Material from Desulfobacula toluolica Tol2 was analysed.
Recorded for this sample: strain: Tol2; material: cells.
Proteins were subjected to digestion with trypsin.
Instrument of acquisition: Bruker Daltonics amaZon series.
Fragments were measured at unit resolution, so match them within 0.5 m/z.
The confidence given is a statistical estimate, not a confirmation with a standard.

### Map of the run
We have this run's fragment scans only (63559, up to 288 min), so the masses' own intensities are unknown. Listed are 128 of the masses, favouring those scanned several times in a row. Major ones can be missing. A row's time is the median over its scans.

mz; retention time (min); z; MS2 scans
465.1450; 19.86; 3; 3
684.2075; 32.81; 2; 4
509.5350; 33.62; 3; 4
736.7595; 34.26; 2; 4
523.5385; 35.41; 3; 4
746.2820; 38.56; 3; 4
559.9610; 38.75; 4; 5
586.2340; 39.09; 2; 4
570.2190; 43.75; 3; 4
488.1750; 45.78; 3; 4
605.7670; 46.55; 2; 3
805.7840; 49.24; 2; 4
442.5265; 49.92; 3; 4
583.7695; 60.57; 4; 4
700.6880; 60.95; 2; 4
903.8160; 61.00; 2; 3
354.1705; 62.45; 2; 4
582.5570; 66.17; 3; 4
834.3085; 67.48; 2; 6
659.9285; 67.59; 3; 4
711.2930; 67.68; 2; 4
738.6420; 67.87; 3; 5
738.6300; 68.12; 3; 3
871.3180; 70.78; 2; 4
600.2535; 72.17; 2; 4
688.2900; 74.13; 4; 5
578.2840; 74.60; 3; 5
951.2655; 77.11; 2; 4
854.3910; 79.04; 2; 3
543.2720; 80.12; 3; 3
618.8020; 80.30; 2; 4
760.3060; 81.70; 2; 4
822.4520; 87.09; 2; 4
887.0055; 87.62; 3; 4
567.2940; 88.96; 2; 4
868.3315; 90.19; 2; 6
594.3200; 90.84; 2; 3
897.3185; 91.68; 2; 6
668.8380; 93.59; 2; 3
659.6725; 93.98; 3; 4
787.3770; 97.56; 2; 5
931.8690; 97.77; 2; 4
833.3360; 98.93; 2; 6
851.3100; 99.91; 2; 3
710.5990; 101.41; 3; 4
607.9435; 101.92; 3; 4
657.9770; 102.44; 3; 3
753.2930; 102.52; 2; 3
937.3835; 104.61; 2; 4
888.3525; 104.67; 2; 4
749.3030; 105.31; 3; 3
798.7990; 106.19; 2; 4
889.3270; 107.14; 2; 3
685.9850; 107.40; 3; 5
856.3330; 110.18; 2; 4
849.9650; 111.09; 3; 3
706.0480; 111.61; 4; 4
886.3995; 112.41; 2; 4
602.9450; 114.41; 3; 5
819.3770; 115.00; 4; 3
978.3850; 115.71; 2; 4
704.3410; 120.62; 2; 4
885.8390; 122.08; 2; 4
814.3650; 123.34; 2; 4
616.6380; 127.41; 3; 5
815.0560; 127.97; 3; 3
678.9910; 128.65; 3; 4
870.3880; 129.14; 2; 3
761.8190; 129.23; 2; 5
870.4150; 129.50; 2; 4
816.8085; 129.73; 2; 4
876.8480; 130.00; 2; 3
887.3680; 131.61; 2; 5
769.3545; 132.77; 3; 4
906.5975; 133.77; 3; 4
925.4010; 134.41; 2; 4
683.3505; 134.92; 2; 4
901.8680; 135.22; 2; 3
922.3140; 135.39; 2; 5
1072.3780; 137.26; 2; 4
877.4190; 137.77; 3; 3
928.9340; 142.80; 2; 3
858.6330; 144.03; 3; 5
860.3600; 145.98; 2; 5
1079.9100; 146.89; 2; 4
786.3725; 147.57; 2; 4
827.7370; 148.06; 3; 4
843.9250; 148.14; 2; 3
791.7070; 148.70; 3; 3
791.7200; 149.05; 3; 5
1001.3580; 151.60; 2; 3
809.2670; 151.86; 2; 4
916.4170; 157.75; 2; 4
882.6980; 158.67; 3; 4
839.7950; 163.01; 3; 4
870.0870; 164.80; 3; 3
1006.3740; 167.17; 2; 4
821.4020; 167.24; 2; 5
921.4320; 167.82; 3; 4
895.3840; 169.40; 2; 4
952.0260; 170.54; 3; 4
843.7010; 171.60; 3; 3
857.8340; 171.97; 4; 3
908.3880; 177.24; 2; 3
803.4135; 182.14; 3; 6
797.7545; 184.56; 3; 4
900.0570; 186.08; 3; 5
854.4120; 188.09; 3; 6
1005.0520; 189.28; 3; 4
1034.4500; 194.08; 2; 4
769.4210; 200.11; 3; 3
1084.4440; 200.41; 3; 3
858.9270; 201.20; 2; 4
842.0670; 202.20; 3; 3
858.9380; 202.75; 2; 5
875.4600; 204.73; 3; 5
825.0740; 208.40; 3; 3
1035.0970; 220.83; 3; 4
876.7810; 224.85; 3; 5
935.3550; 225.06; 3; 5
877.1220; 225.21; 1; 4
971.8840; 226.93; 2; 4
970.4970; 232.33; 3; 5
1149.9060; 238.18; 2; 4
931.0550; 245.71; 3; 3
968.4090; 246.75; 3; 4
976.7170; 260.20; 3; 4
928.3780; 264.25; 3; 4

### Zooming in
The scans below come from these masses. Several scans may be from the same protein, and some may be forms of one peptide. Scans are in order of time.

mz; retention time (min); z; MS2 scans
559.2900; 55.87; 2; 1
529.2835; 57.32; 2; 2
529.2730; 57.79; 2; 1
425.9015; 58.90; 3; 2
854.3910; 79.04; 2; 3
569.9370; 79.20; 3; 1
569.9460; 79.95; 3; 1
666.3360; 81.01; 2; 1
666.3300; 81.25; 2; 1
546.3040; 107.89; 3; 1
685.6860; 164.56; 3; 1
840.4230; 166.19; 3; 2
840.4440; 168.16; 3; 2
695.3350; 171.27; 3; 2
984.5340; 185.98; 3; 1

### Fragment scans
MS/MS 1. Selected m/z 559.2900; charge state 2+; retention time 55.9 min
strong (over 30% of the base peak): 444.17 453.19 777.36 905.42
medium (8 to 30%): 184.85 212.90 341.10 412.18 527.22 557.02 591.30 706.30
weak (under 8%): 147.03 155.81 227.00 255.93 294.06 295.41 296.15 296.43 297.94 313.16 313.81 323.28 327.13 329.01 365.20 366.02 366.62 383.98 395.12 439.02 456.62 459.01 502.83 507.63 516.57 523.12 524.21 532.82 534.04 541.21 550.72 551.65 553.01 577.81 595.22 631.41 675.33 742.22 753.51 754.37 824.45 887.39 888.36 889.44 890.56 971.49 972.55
Matched peaks:
| m/z | ion |
|---|---|
| 147.03 | y1+ +K |
| 294.06 | y2+ +F |
| 365.20 | y3+ +A |
| 591.30 | y5+ +PE |
| 296.15 | y5++ |
| 706.30 | y6+ +D |
| 777.36 | y7+ +A |
| 905.42 | y8+ +Q |
| 453.19 | y8++ |
| 502.83 | y9++ +V |
| 341.10 | b3+ +IVQ |
| 412.18 | b4+ +A |
| 527.22 | b5+ +D |
| 971.49 | b9+ |
| 888.36 | y8-NH3+ |
| 444.17 | y8-H2O++ |
| 366.02 | y3+ iso1 |
| 889.44 | y8-NH3+ iso1 |
| 972.55 | b9+ iso1 |
Possible peptides: {"IVQADPEAFK": "99%"}

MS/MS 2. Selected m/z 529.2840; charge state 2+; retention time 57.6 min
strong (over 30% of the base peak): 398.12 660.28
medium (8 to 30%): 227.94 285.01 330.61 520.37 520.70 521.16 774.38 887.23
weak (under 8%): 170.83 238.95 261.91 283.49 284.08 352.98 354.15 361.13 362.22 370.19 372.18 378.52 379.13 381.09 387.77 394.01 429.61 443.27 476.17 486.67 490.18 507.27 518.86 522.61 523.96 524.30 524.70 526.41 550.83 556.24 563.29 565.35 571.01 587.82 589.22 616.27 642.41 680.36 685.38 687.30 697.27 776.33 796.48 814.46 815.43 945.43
Matched peaks:
| m/z | ion |
|---|---|
| 361.13 | y3+ +VSR |
| 476.17 | y4+ +D |
| 563.29 | y5+ +S |
| 660.28 | y6+ +P |
| 330.61 | y6++ |
| 774.38 | y7+ +N |
| 887.23 | y8+ +L |
| 284.08 | b3+ +LGL |
| 398.12 | b4+ +N |
| 697.27 | b7+ +PSD |
| 381.09 | b4-NH3+ |
| 370.19 | a4+ |
| 520.37 | parent-H2O++ |
| 521.16 | parent-NH3++ |
Possible peptides: {"LGLNPSDVSR": "99%"}

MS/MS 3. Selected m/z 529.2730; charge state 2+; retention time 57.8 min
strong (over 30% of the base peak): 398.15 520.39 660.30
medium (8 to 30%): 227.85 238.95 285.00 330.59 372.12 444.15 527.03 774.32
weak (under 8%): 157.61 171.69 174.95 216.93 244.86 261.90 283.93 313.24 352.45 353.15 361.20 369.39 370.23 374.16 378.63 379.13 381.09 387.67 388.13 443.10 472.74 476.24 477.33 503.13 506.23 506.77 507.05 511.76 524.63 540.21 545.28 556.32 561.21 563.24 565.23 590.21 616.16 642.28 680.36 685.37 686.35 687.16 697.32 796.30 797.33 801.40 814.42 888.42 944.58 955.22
The same precursor as scan 2 and at about the same time. The peaks in common include that scan's b4+, b7+, y3+, y4+, y5+, y6+, y6++ and y7+.
Matched peaks:
| m/z | ion |
|---|---|
| 361.20 | y3+ +VSR |
| 476.24 | y4+ +D |
| 563.24 | y5+ +S |
| 660.30 | y6+ +P |
| 330.59 | y6++ |
| 774.32 | y7+ +N |
| 387.67 | y7++ |
| 444.15 | y8++ +L |
| 944.58 | y9+ +G |
| 398.15 | b4+ |
| 697.32 | b7+ +PSD |
| 381.09 | b4-NH3+ |
| 520.39 | parent-H2O++ |
Possible peptides: {"LGLNPSDVSR": "99%"}

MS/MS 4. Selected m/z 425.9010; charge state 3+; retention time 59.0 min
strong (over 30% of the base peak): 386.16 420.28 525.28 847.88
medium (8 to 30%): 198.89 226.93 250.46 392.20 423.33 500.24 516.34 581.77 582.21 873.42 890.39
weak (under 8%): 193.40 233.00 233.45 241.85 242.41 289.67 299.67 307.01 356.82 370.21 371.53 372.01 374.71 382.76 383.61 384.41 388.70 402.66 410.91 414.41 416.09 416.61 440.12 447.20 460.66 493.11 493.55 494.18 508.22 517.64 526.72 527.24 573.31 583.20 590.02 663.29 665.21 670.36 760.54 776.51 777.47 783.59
Matched peaks:
| m/z | ion |
|---|---|
| 386.16 | y3+ +PNR |
| 500.24 | y4+ +N |
| 250.46 | y4++ |
| 670.36 | y6+ +GL |
| 392.20 | y7++ +I |
| 460.66 | y8++ +H |
| 525.28 | y9++ +E |
| 581.77 | y10++ +L |
| 226.93 | b2+ +IL |
| 493.11 | b4+ +EH |
| 663.29 | b6+ +IG |
| 776.51 | b7+ +L |
| 388.70 | b7++ |
| 890.39 | b8+ +N |
| 516.34 | y9-H2O++ |
| 873.42 | b8-NH3+ |
| 420.28 | parent-H2O+++ |
Possible peptides: {"ILEHIGLNPNR": "99%"}

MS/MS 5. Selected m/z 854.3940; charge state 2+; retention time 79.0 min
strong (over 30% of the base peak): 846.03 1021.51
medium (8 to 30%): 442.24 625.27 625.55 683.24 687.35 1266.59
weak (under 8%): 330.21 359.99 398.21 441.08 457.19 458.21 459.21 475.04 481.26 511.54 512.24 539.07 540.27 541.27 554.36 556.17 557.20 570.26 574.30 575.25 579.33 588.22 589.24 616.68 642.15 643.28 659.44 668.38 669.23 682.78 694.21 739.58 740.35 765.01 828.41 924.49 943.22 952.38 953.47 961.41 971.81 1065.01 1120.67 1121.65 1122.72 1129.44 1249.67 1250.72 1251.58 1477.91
Matched peaks:
| m/z | ion |
|---|---|
| 442.24 | y4+ |
| 579.33 | y5+ +H |
| 1021.51 | y9+ |
| 1120.67 | y10+ +V |
| 1249.67 | y11+ +E |
| 625.55 | y11++ |
| 683.24 | y12++ +D |
| 459.21 | b4+ |
| 588.22 | b5+ +E |
| 687.35 | b6+ +V |
| 1129.44 | b10+ |
| 1266.59 | b11+ +H |
| 669.23 | b6-H2O+ |
| 659.44 | a6+ |
| 1121.65 | y10+ iso1 |
| 1250.72 | y11+ iso1 |
Possible peptides: {"MVLDEVPANC(+57.02)HPLGR": "99%"}

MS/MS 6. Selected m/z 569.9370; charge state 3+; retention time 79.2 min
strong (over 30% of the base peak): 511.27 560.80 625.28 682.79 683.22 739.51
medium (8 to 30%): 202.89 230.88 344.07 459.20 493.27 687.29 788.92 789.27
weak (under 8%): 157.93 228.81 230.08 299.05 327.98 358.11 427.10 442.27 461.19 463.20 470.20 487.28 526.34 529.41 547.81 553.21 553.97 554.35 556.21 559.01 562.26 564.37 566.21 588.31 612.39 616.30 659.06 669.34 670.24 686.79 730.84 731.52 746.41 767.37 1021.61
Same neutral mass as scan 5, at another charge and at about the same time. Shared peaks include scan 5's b4+, b5+, b6+, y11++ and y12++.
Matched peaks:
| m/z | ion |
|---|---|
| 511.27 | y9++ |
| 560.80 | y10++ +V |
| 625.28 | y11++ +E |
| 683.22 | y12++ +D |
| 493.27 | y13+++ +L |
| 788.92 | y14++ +V |
| 526.34 | y14+++ |
| 230.88 | b2+ +MV |
| 344.07 | b3+ +L |
| 459.20 | b4+ +D |
| 588.31 | b5+ +E |
| 687.29 | b6+ +V |
| 157.93 | y1-NH3+ |
| 562.26 | y5-NH3+ |
| 616.30 | y11-H2O++ |
| 202.89 | a2+ |
| 739.51 | y13++ or y6+ |
Possible peptides: {"MVLDEVPANC(+57.02)HPLGR": "99%"}

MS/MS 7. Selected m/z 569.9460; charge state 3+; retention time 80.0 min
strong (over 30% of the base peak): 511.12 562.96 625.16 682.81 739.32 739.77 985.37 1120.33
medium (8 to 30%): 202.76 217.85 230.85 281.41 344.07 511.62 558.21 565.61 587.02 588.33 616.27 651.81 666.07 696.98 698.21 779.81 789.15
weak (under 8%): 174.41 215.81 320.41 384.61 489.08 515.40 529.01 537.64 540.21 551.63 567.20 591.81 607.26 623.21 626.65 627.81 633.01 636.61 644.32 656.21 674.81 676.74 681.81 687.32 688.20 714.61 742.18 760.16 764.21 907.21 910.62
Same precursor as scan 6. Recurring here: scan 6's b2+, b3+, b5+, b6+, y9++, y11++, y12++ and y14++.
Matched peaks:
| m/z | ion |
|---|---|
| 511.12 | y9++ |
| 1120.33 | y10+ +V |
| 625.16 | y11++ +E |
| 682.81 | y12++ +D |
| 739.77 | y13++ +L |
| 789.15 | y14++ +V |
| 230.85 | b2+ +MV |
| 344.07 | b3+ +L |
| 588.33 | b5+ +DE |
| 687.32 | b6+ +V |
| 565.61 | b10++ |
| 616.27 | y11-H2O++ |
| 779.81 | y14-H2O++ |
Possible peptides: {"MVLDEVPANC(+57.02)HPLGR": "99%"}

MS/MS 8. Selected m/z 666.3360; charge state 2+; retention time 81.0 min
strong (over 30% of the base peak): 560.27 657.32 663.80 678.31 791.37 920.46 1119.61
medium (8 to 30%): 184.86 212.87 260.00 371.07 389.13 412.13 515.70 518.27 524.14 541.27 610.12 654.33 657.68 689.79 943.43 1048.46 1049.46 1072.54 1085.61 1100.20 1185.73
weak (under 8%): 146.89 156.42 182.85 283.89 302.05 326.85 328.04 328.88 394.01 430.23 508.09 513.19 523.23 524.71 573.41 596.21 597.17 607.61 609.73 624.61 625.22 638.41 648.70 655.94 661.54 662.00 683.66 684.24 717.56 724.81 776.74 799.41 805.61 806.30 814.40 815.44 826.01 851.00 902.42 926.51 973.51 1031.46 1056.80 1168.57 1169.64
Matched peaks:
| m/z | ion |
|---|---|
| 260.00 | y2+ +LK |
| 389.13 | y3+ +E |
| 518.27 | y4+ +E |
| 678.31 | y5+ +C(+57.02) |
| 791.37 | y6+ +L |
| 920.46 | y7+ +E |
| 1048.46 | y8+ +Q |
| 524.71 | y8++ |
| 1119.61 | y9+ +A |
| 560.27 | y9++ |
| 610.12 | y10++ +V |
| 212.87 | b2+ +IV |
| 412.13 | b4+ +AQ |
| 541.27 | b5+ +E |
| 654.33 | b6+ +L |
| 814.40 | b7+ +C(+57.02) |
| 943.43 | b8+ +E |
| 1072.54 | b9+ +E |
| 1185.73 | b10+ +L |
| 371.07 | y3-H2O+ |
| 902.42 | y7-H2O+ |
| 1031.46 | y8-NH3+ |
| 515.70 | y8-H2O++ |
| 523.23 | b5-H2O+ |
| 524.14 | b5-NH3+ |
| 926.51 | b8-NH3+ |
| 1168.57 | b10-NH3+ |
| 657.32 | parent-H2O++ |
| 815.44 | b7+ iso1 |
| 1049.46 | y8+ iso1 |
| 1169.64 | b10-NH3+ iso1 |
Possible peptides: {"IVAQELC(+57.02)EELK": "99%"}

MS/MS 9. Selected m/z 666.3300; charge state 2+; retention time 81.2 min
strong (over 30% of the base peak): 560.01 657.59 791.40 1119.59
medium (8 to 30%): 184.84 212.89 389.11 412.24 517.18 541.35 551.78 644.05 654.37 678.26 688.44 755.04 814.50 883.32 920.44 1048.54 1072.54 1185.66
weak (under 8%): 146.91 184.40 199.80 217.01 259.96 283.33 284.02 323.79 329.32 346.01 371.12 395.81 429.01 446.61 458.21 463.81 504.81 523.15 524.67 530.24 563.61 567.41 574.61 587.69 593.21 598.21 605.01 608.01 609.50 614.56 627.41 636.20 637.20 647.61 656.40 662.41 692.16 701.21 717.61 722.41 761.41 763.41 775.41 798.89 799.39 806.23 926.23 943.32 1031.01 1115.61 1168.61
Same precursor as scan 8 and at about the same time. Recurring here: that scan's b10+, y3+, y5+, y6+, y7+, y8+, y9+ and y9++.
Matched peaks:
| m/z | ion |
|---|---|
| 389.11 | y3+ +ELK |
| 678.26 | y5+ +C(+57.02)E |
| 791.40 | y6+ +L |
| 920.44 | y7+ +E |
| 1048.54 | y8+ +Q |
| 1119.59 | y9+ +A |
| 560.01 | y9++ |
| 212.89 | b2+ +IV |
| 284.02 | b3+ +A |
| 412.24 | b4+ +Q |
| 541.35 | b5+ +E |
| 654.37 | b6+ +L |
| 814.50 | b7+ +C(+57.02) |
| 943.32 | b8+ +E |
| 1072.54 | b9+ +E |
| 1185.66 | b10+ +L |
| 523.15 | b5-H2O+ |
| 1168.61 | b10-NH3+ |
| 657.59 | parent-H2O++ |
Possible peptides: {"IVAQELC(+57.02)EELK": "99%"}

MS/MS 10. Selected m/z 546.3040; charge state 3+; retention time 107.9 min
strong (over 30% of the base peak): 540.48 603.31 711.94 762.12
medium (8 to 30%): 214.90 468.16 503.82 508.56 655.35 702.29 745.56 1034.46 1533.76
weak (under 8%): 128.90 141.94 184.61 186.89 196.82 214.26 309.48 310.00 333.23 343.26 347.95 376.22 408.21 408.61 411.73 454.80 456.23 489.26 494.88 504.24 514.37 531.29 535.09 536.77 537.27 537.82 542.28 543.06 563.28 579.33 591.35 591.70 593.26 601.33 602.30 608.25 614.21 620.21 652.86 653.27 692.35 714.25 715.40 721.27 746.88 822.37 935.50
Matched peaks:
| m/z | ion |
|---|---|
| 333.23 | y2+ +WK |
| 702.29 | y6+ |
| 408.21 | y7++ +L |
| 514.37 | y9++ +PD |
| 591.35 | y11++ +PG |
| 655.35 | y12++ +K |
| 711.94 | y13++ +L |
| 762.12 | y14++ +T |
| 214.90 | b2+ +IT |
| 456.23 | b4+ +LK |
| 822.37 | b8+ |
| 411.73 | b8++ |
| 935.50 | b9+ +L |
| 468.16 | b9++ |
| 1034.46 | b10+ +V |
| 652.86 | b13++ +GNV |
| 745.56 | b14++ +W |
| 593.26 | b6-NH3+ |
| 537.27 | b11-H2O++ |
| 508.56 | y14+++ or b10-H2O++ |
| 603.31 | y5+ or b12++ |
| 540.48 | parent-H2O+++ |
Possible peptides: {"ITLKPGPDLVGNVWK": "99%"}

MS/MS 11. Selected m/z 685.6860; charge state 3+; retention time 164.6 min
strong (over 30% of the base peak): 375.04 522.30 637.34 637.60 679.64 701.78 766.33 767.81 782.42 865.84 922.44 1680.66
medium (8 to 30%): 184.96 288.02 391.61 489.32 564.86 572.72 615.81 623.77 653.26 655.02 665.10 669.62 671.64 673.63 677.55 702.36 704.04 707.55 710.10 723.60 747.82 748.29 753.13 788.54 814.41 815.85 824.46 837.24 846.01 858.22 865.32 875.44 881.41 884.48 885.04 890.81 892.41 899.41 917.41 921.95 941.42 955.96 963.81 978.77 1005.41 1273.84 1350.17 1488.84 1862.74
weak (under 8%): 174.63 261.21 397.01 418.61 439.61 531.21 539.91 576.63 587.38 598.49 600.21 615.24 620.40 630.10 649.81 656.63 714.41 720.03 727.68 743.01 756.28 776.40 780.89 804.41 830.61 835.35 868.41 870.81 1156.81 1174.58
Matched peaks:
| m/z | ion |
|---|---|
| 288.02 | y2+ +LR |
| 375.04 | y3+ +S |
| 522.30 | y4+ +F |
| 653.26 | y5+ +M |
| 782.42 | y6+ +E |
| 391.61 | y6++ |
| 881.41 | y7+ +V |
| 572.72 | y9++ +DF |
| 815.85 | y13++ |
| 865.84 | y14++ +V |
| 922.44 | y15++ +I |
| 978.77 | y16++ +L |
| 655.02 | b6+ |
| 1174.58 | b10+ |
| 637.34 | b11++ +V |
| 701.78 | b12++ +E |
| 767.81 | b13++ +M |
| 1680.66 | b14+ +F |
| 884.48 | b15++ +S |
| 941.42 | b16++ +L |
| 766.33 | b7-H2O+ |
| 875.44 | b15-H2O++ |
| 1862.74 | b16-H2O+ |
| 184.96 | a2+ |
| 756.28 | a7+ |
| 679.64 | parent-H2O+++ |
Possible peptides: {"VLIVDDEKDFVEMFSLR": "99%"}

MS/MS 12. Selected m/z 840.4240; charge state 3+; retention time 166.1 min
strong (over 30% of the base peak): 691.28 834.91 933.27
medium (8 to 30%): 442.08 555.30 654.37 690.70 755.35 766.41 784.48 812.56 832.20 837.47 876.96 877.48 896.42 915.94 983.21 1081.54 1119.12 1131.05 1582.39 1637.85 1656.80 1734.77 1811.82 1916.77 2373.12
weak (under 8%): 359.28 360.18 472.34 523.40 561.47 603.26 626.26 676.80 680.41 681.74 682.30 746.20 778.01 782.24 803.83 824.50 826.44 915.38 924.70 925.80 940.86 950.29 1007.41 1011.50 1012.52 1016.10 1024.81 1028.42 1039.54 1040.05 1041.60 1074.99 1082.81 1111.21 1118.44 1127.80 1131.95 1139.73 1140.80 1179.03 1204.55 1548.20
Matched peaks:
| m/z | ion |
|---|---|
| 359.28 | y3+ +VIK |
| 472.34 | y4+ +I |
| 603.26 | y5+ +M |
| 837.47 | y7+ +FS |
| 691.28 | y12++ |
| 755.35 | y13++ +K |
| 812.56 | y14++ +D |
| 876.96 | y15++ +E |
| 933.27 | y16++ +L |
| 983.21 | y17++ +V |
| 1039.54 | y18++ +L |
| 1074.99 | y19++ +A |
| 1118.44 | y20++ +S |
| 442.08 | b5+ |
| 555.30 | b6+ +L |
| 654.37 | b7+ +V |
| 896.42 | b9+ +LE |
| 1011.50 | b10+ +D |
| 1139.73 | b11+ +K |
| 915.94 | b17++ |
| 1916.77 | b18+ +S |
| 1024.81 | b19++ +M |
| 1081.54 | b20++ +I |
| 1131.05 | b21++ +V |
| 2373.12 | b22+ +I |
| 681.74 | y12-H2O++ |
| 1734.77 | y15-H2O+ |
| 561.47 | b11-H2O++ |
| 1811.82 | b17-H2O+ |
Possible peptides: {"LGISALVLEDKPDDDTFSMIVIK": "99%"}

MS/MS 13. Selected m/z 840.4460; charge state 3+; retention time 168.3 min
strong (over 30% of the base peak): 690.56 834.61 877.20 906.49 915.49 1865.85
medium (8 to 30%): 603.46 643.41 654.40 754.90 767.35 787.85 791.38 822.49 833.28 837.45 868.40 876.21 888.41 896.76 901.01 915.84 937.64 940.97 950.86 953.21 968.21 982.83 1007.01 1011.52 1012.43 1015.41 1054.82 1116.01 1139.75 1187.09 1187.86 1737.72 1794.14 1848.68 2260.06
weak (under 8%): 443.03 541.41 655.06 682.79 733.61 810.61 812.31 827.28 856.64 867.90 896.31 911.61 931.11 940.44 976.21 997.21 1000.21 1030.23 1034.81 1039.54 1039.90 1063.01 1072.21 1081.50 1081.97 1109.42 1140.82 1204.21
The same precursor as scan 12, but 2 min later. Shared peaks include scan 12's b20++, y5+, y7+, y13++, y14++, y15++, y17++ and y18++.
Matched peaks:
| m/z | ion |
|---|---|
| 603.46 | y5+ |
| 690.56 | y6+ +S |
| 837.45 | y7+ +F |
| 754.90 | y13++ |
| 812.31 | y14++ +D |
| 877.20 | y15++ +E |
| 1865.85 | y16+ +L |
| 982.83 | y17++ +V |
| 1039.90 | y18++ +L |
| 654.40 | b7+ |
| 767.35 | b8+ +L |
| 896.76 | b9+ +E |
| 1011.52 | b10+ +D |
| 1139.75 | b11+ +K |
| 791.38 | b15++ |
| 915.49 | b17++ +TF |
| 1081.50 | b20++ +SMI |
| 2260.06 | b21+ +V |
| 1187.09 | b22++ +I |
| 867.90 | y15-H2O++ |
| 833.28 | b16-H2O++ |
| 906.49 | b17-H2O++ |
| 1015.41 | b19-H2O++ |
| 1072.21 | b20-H2O++ |
| 834.61 | parent-H2O+++ |
| 1140.82 | b11+ iso1 |
Possible peptides: {"LGISALVLEDKPDDDTFSMIVIK": "99%"}

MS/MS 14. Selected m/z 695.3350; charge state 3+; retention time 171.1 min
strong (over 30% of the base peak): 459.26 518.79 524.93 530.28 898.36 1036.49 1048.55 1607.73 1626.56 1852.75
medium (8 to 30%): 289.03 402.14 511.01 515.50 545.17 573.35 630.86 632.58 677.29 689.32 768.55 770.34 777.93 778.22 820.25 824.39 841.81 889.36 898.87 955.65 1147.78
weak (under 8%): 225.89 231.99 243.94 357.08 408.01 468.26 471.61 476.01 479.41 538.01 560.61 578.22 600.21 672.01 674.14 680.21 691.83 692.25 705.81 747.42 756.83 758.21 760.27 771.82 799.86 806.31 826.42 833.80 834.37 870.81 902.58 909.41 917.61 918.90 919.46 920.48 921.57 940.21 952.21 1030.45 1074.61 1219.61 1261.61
Matched peaks:
| m/z | ion |
|---|---|
| 231.99 | y2+ +GR |
| 289.03 | y3+ +G |
| 402.14 | y4+ +L |
| 459.26 | y5+ +G |
| 530.28 | y6+ +A |
| 677.29 | y7+ +F |
| 824.39 | y8+ +F |
| 1036.49 | y10+ +PD |
| 518.79 | y10++ |
| 632.58 | y12++ +DI |
| 770.34 | y14++ +FQ |
| 243.94 | b2+ +DK |
| 545.17 | b5+ +TTV |
| 692.25 | b6+ +F |
| 468.26 | b8++ +QD |
| 1048.55 | b9+ +I |
| 524.93 | b9++ |
| 573.35 | b10++ +P |
| 630.86 | b11++ +D |
| 778.22 | b13++ +FF |
| 841.81 | b15++ +AG |
| 898.36 | b16++ +L |
| 1852.75 | b17+ +G |
| 955.65 | b18++ +G |
| 806.31 | y8-H2O+ |
| 1030.45 | b9-H2O+ |
| 1607.73 | b14-H2O+ |
| 889.36 | b16-H2O++ |
| 820.25 | b7+ or y15++ |
| 689.32 | parent-H2O+++ |
Possible peptides: {"DKTTVFQDIPDFFAGLGGR": "99%"}

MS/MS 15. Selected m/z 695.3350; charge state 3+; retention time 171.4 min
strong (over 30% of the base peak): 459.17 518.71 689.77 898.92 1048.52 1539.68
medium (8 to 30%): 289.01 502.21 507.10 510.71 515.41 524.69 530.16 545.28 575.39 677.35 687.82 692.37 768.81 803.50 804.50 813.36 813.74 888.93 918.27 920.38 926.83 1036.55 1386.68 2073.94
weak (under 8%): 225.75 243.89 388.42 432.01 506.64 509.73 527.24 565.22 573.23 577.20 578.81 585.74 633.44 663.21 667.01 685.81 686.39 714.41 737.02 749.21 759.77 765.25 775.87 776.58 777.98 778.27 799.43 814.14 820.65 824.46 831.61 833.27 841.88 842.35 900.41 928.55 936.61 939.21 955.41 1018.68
Same precursor as scan 14 and at about the same time. Shared peaks include that scan's b18++, y3+, y5+, y6+, y7+, y8+, y10+ and y10++.
Matched peaks:
| m/z | ion |
|---|---|
| 289.01 | y3+ +GGR |
| 459.17 | y5+ +GL |
| 530.16 | y6+ +A |
| 677.35 | y7+ +F |
| 824.46 | y8+ +F |
| 1036.55 | y10+ +PD |
| 518.71 | y10++ |
| 575.39 | y11++ +I |
| 1539.68 | y14+ +FQD |
| 545.28 | b5+ |
| 692.37 | b6+ +F |
| 1048.52 | b9+ +QDI |
| 524.69 | b9++ |
| 573.23 | b10++ +P |
| 777.98 | b13++ +DFF |
| 813.74 | b14++ +A |
| 841.88 | b15++ +G |
| 898.92 | b16++ +L |
| 926.83 | b17++ +G |
| 955.41 | b18++ +G |
| 509.73 | y10-H2O++ |
| 687.82 | y13-H2O++ |
| 527.24 | b5-H2O+ |
| 803.50 | b7-NH3+ |
| 768.81 | b13-H2O++ |
| 804.50 | b14-H2O++ |
Possible peptides: {"DKTTVFQDIPDFFAGLGGR": "99%"}

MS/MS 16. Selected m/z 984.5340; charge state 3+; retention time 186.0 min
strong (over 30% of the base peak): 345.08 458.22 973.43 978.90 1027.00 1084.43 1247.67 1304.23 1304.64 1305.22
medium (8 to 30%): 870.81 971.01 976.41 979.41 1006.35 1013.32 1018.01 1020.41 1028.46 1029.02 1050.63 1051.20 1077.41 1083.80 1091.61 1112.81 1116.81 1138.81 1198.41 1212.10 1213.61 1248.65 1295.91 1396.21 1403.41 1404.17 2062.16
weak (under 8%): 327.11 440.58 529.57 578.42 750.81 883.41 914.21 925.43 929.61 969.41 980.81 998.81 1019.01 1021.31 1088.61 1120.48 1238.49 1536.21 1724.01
Matched peaks:
| m/z | ion |
|---|---|
| 345.08 | y3+ +PTK |
| 458.22 | y4+ +L |
| 1013.32 | y10+ |
| 1724.01 | y17+ |
| 976.41 | y20++ +GLG |
| 750.81 | b16++ |
| 1027.00 | b21++ |
| 1083.80 | b22++ +N |
| 1212.10 | b25++ +EAG |
| 1247.67 | b26++ +A |
| 1304.23 | b27++ +L |
| 1403.41 | b29++ +PT |
| 327.11 | y3-H2O+ |
| 883.41 | y9-NH3+ |
| 1238.49 | b26-H2O++ |
| 1295.91 | b27-NH3++ |
| 973.43 | a10+ |
| 1018.01 | b21-NH3++ or b21-H2O++ |
Possible peptides: {"NHPVTGQGLPGLGTAVLVNLINEAGALPTK": "90%"}

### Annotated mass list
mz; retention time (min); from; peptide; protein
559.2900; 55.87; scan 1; IVQADPEAFK; aor6
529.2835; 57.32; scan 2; LGLNPSDVSR; bamF1
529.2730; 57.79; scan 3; LGLNPSDVSR; bamF1
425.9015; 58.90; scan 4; ILEHIGLNPNR; bamF1
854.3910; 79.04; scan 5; MVLDEVPANC(+57.02)HPLGR; aor6
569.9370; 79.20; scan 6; MVLDEVPANC(+57.02)HPLGR; aor6
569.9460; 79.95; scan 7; MVLDEVPANC(+57.02)HPLGR; aor6
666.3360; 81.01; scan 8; IVAQELC(+57.02)EELK; ilvC
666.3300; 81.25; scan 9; IVAQELC(+57.02)EELK; ilvC
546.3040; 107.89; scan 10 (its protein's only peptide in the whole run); ITLKPGPDLVGNVWK; prxU (rests on one peptide)
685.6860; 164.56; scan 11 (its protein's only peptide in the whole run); VLIVDDEKDFVEMFSLR; Two component system response regulator (K0N890) (rests on one peptide)
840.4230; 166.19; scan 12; LGISALVLEDKPDDDTFSMIVIK; aor6
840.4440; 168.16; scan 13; LGISALVLEDKPDDDTFSMIVIK; aor6
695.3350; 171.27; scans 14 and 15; DKTTVFQDIPDFFAGLGGR; aor6
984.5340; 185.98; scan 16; NHPVTGQGLPGLGTAVLVNLINEAGALPTK; aor6

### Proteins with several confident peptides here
- Scans 1, 5, 6, 7, 12, 13, 14, 15 and 16: 5 peptides of Aor6: tungsten-containing aldehyde:ferredoxin oxidoreductase (aor6, K0NHX8). These scans cover residues 11-29, 35-49, 99-121, 211-220 and 232-261 of its 578 residues.
- Scans 2, 3 and 4: 2 peptides of BamF1:coenzyme F420 non-reducing hydrogenase, delta subunit (bamF1, K0N370). These scans cover residues 52-62 and 180-189 of its 213 residues.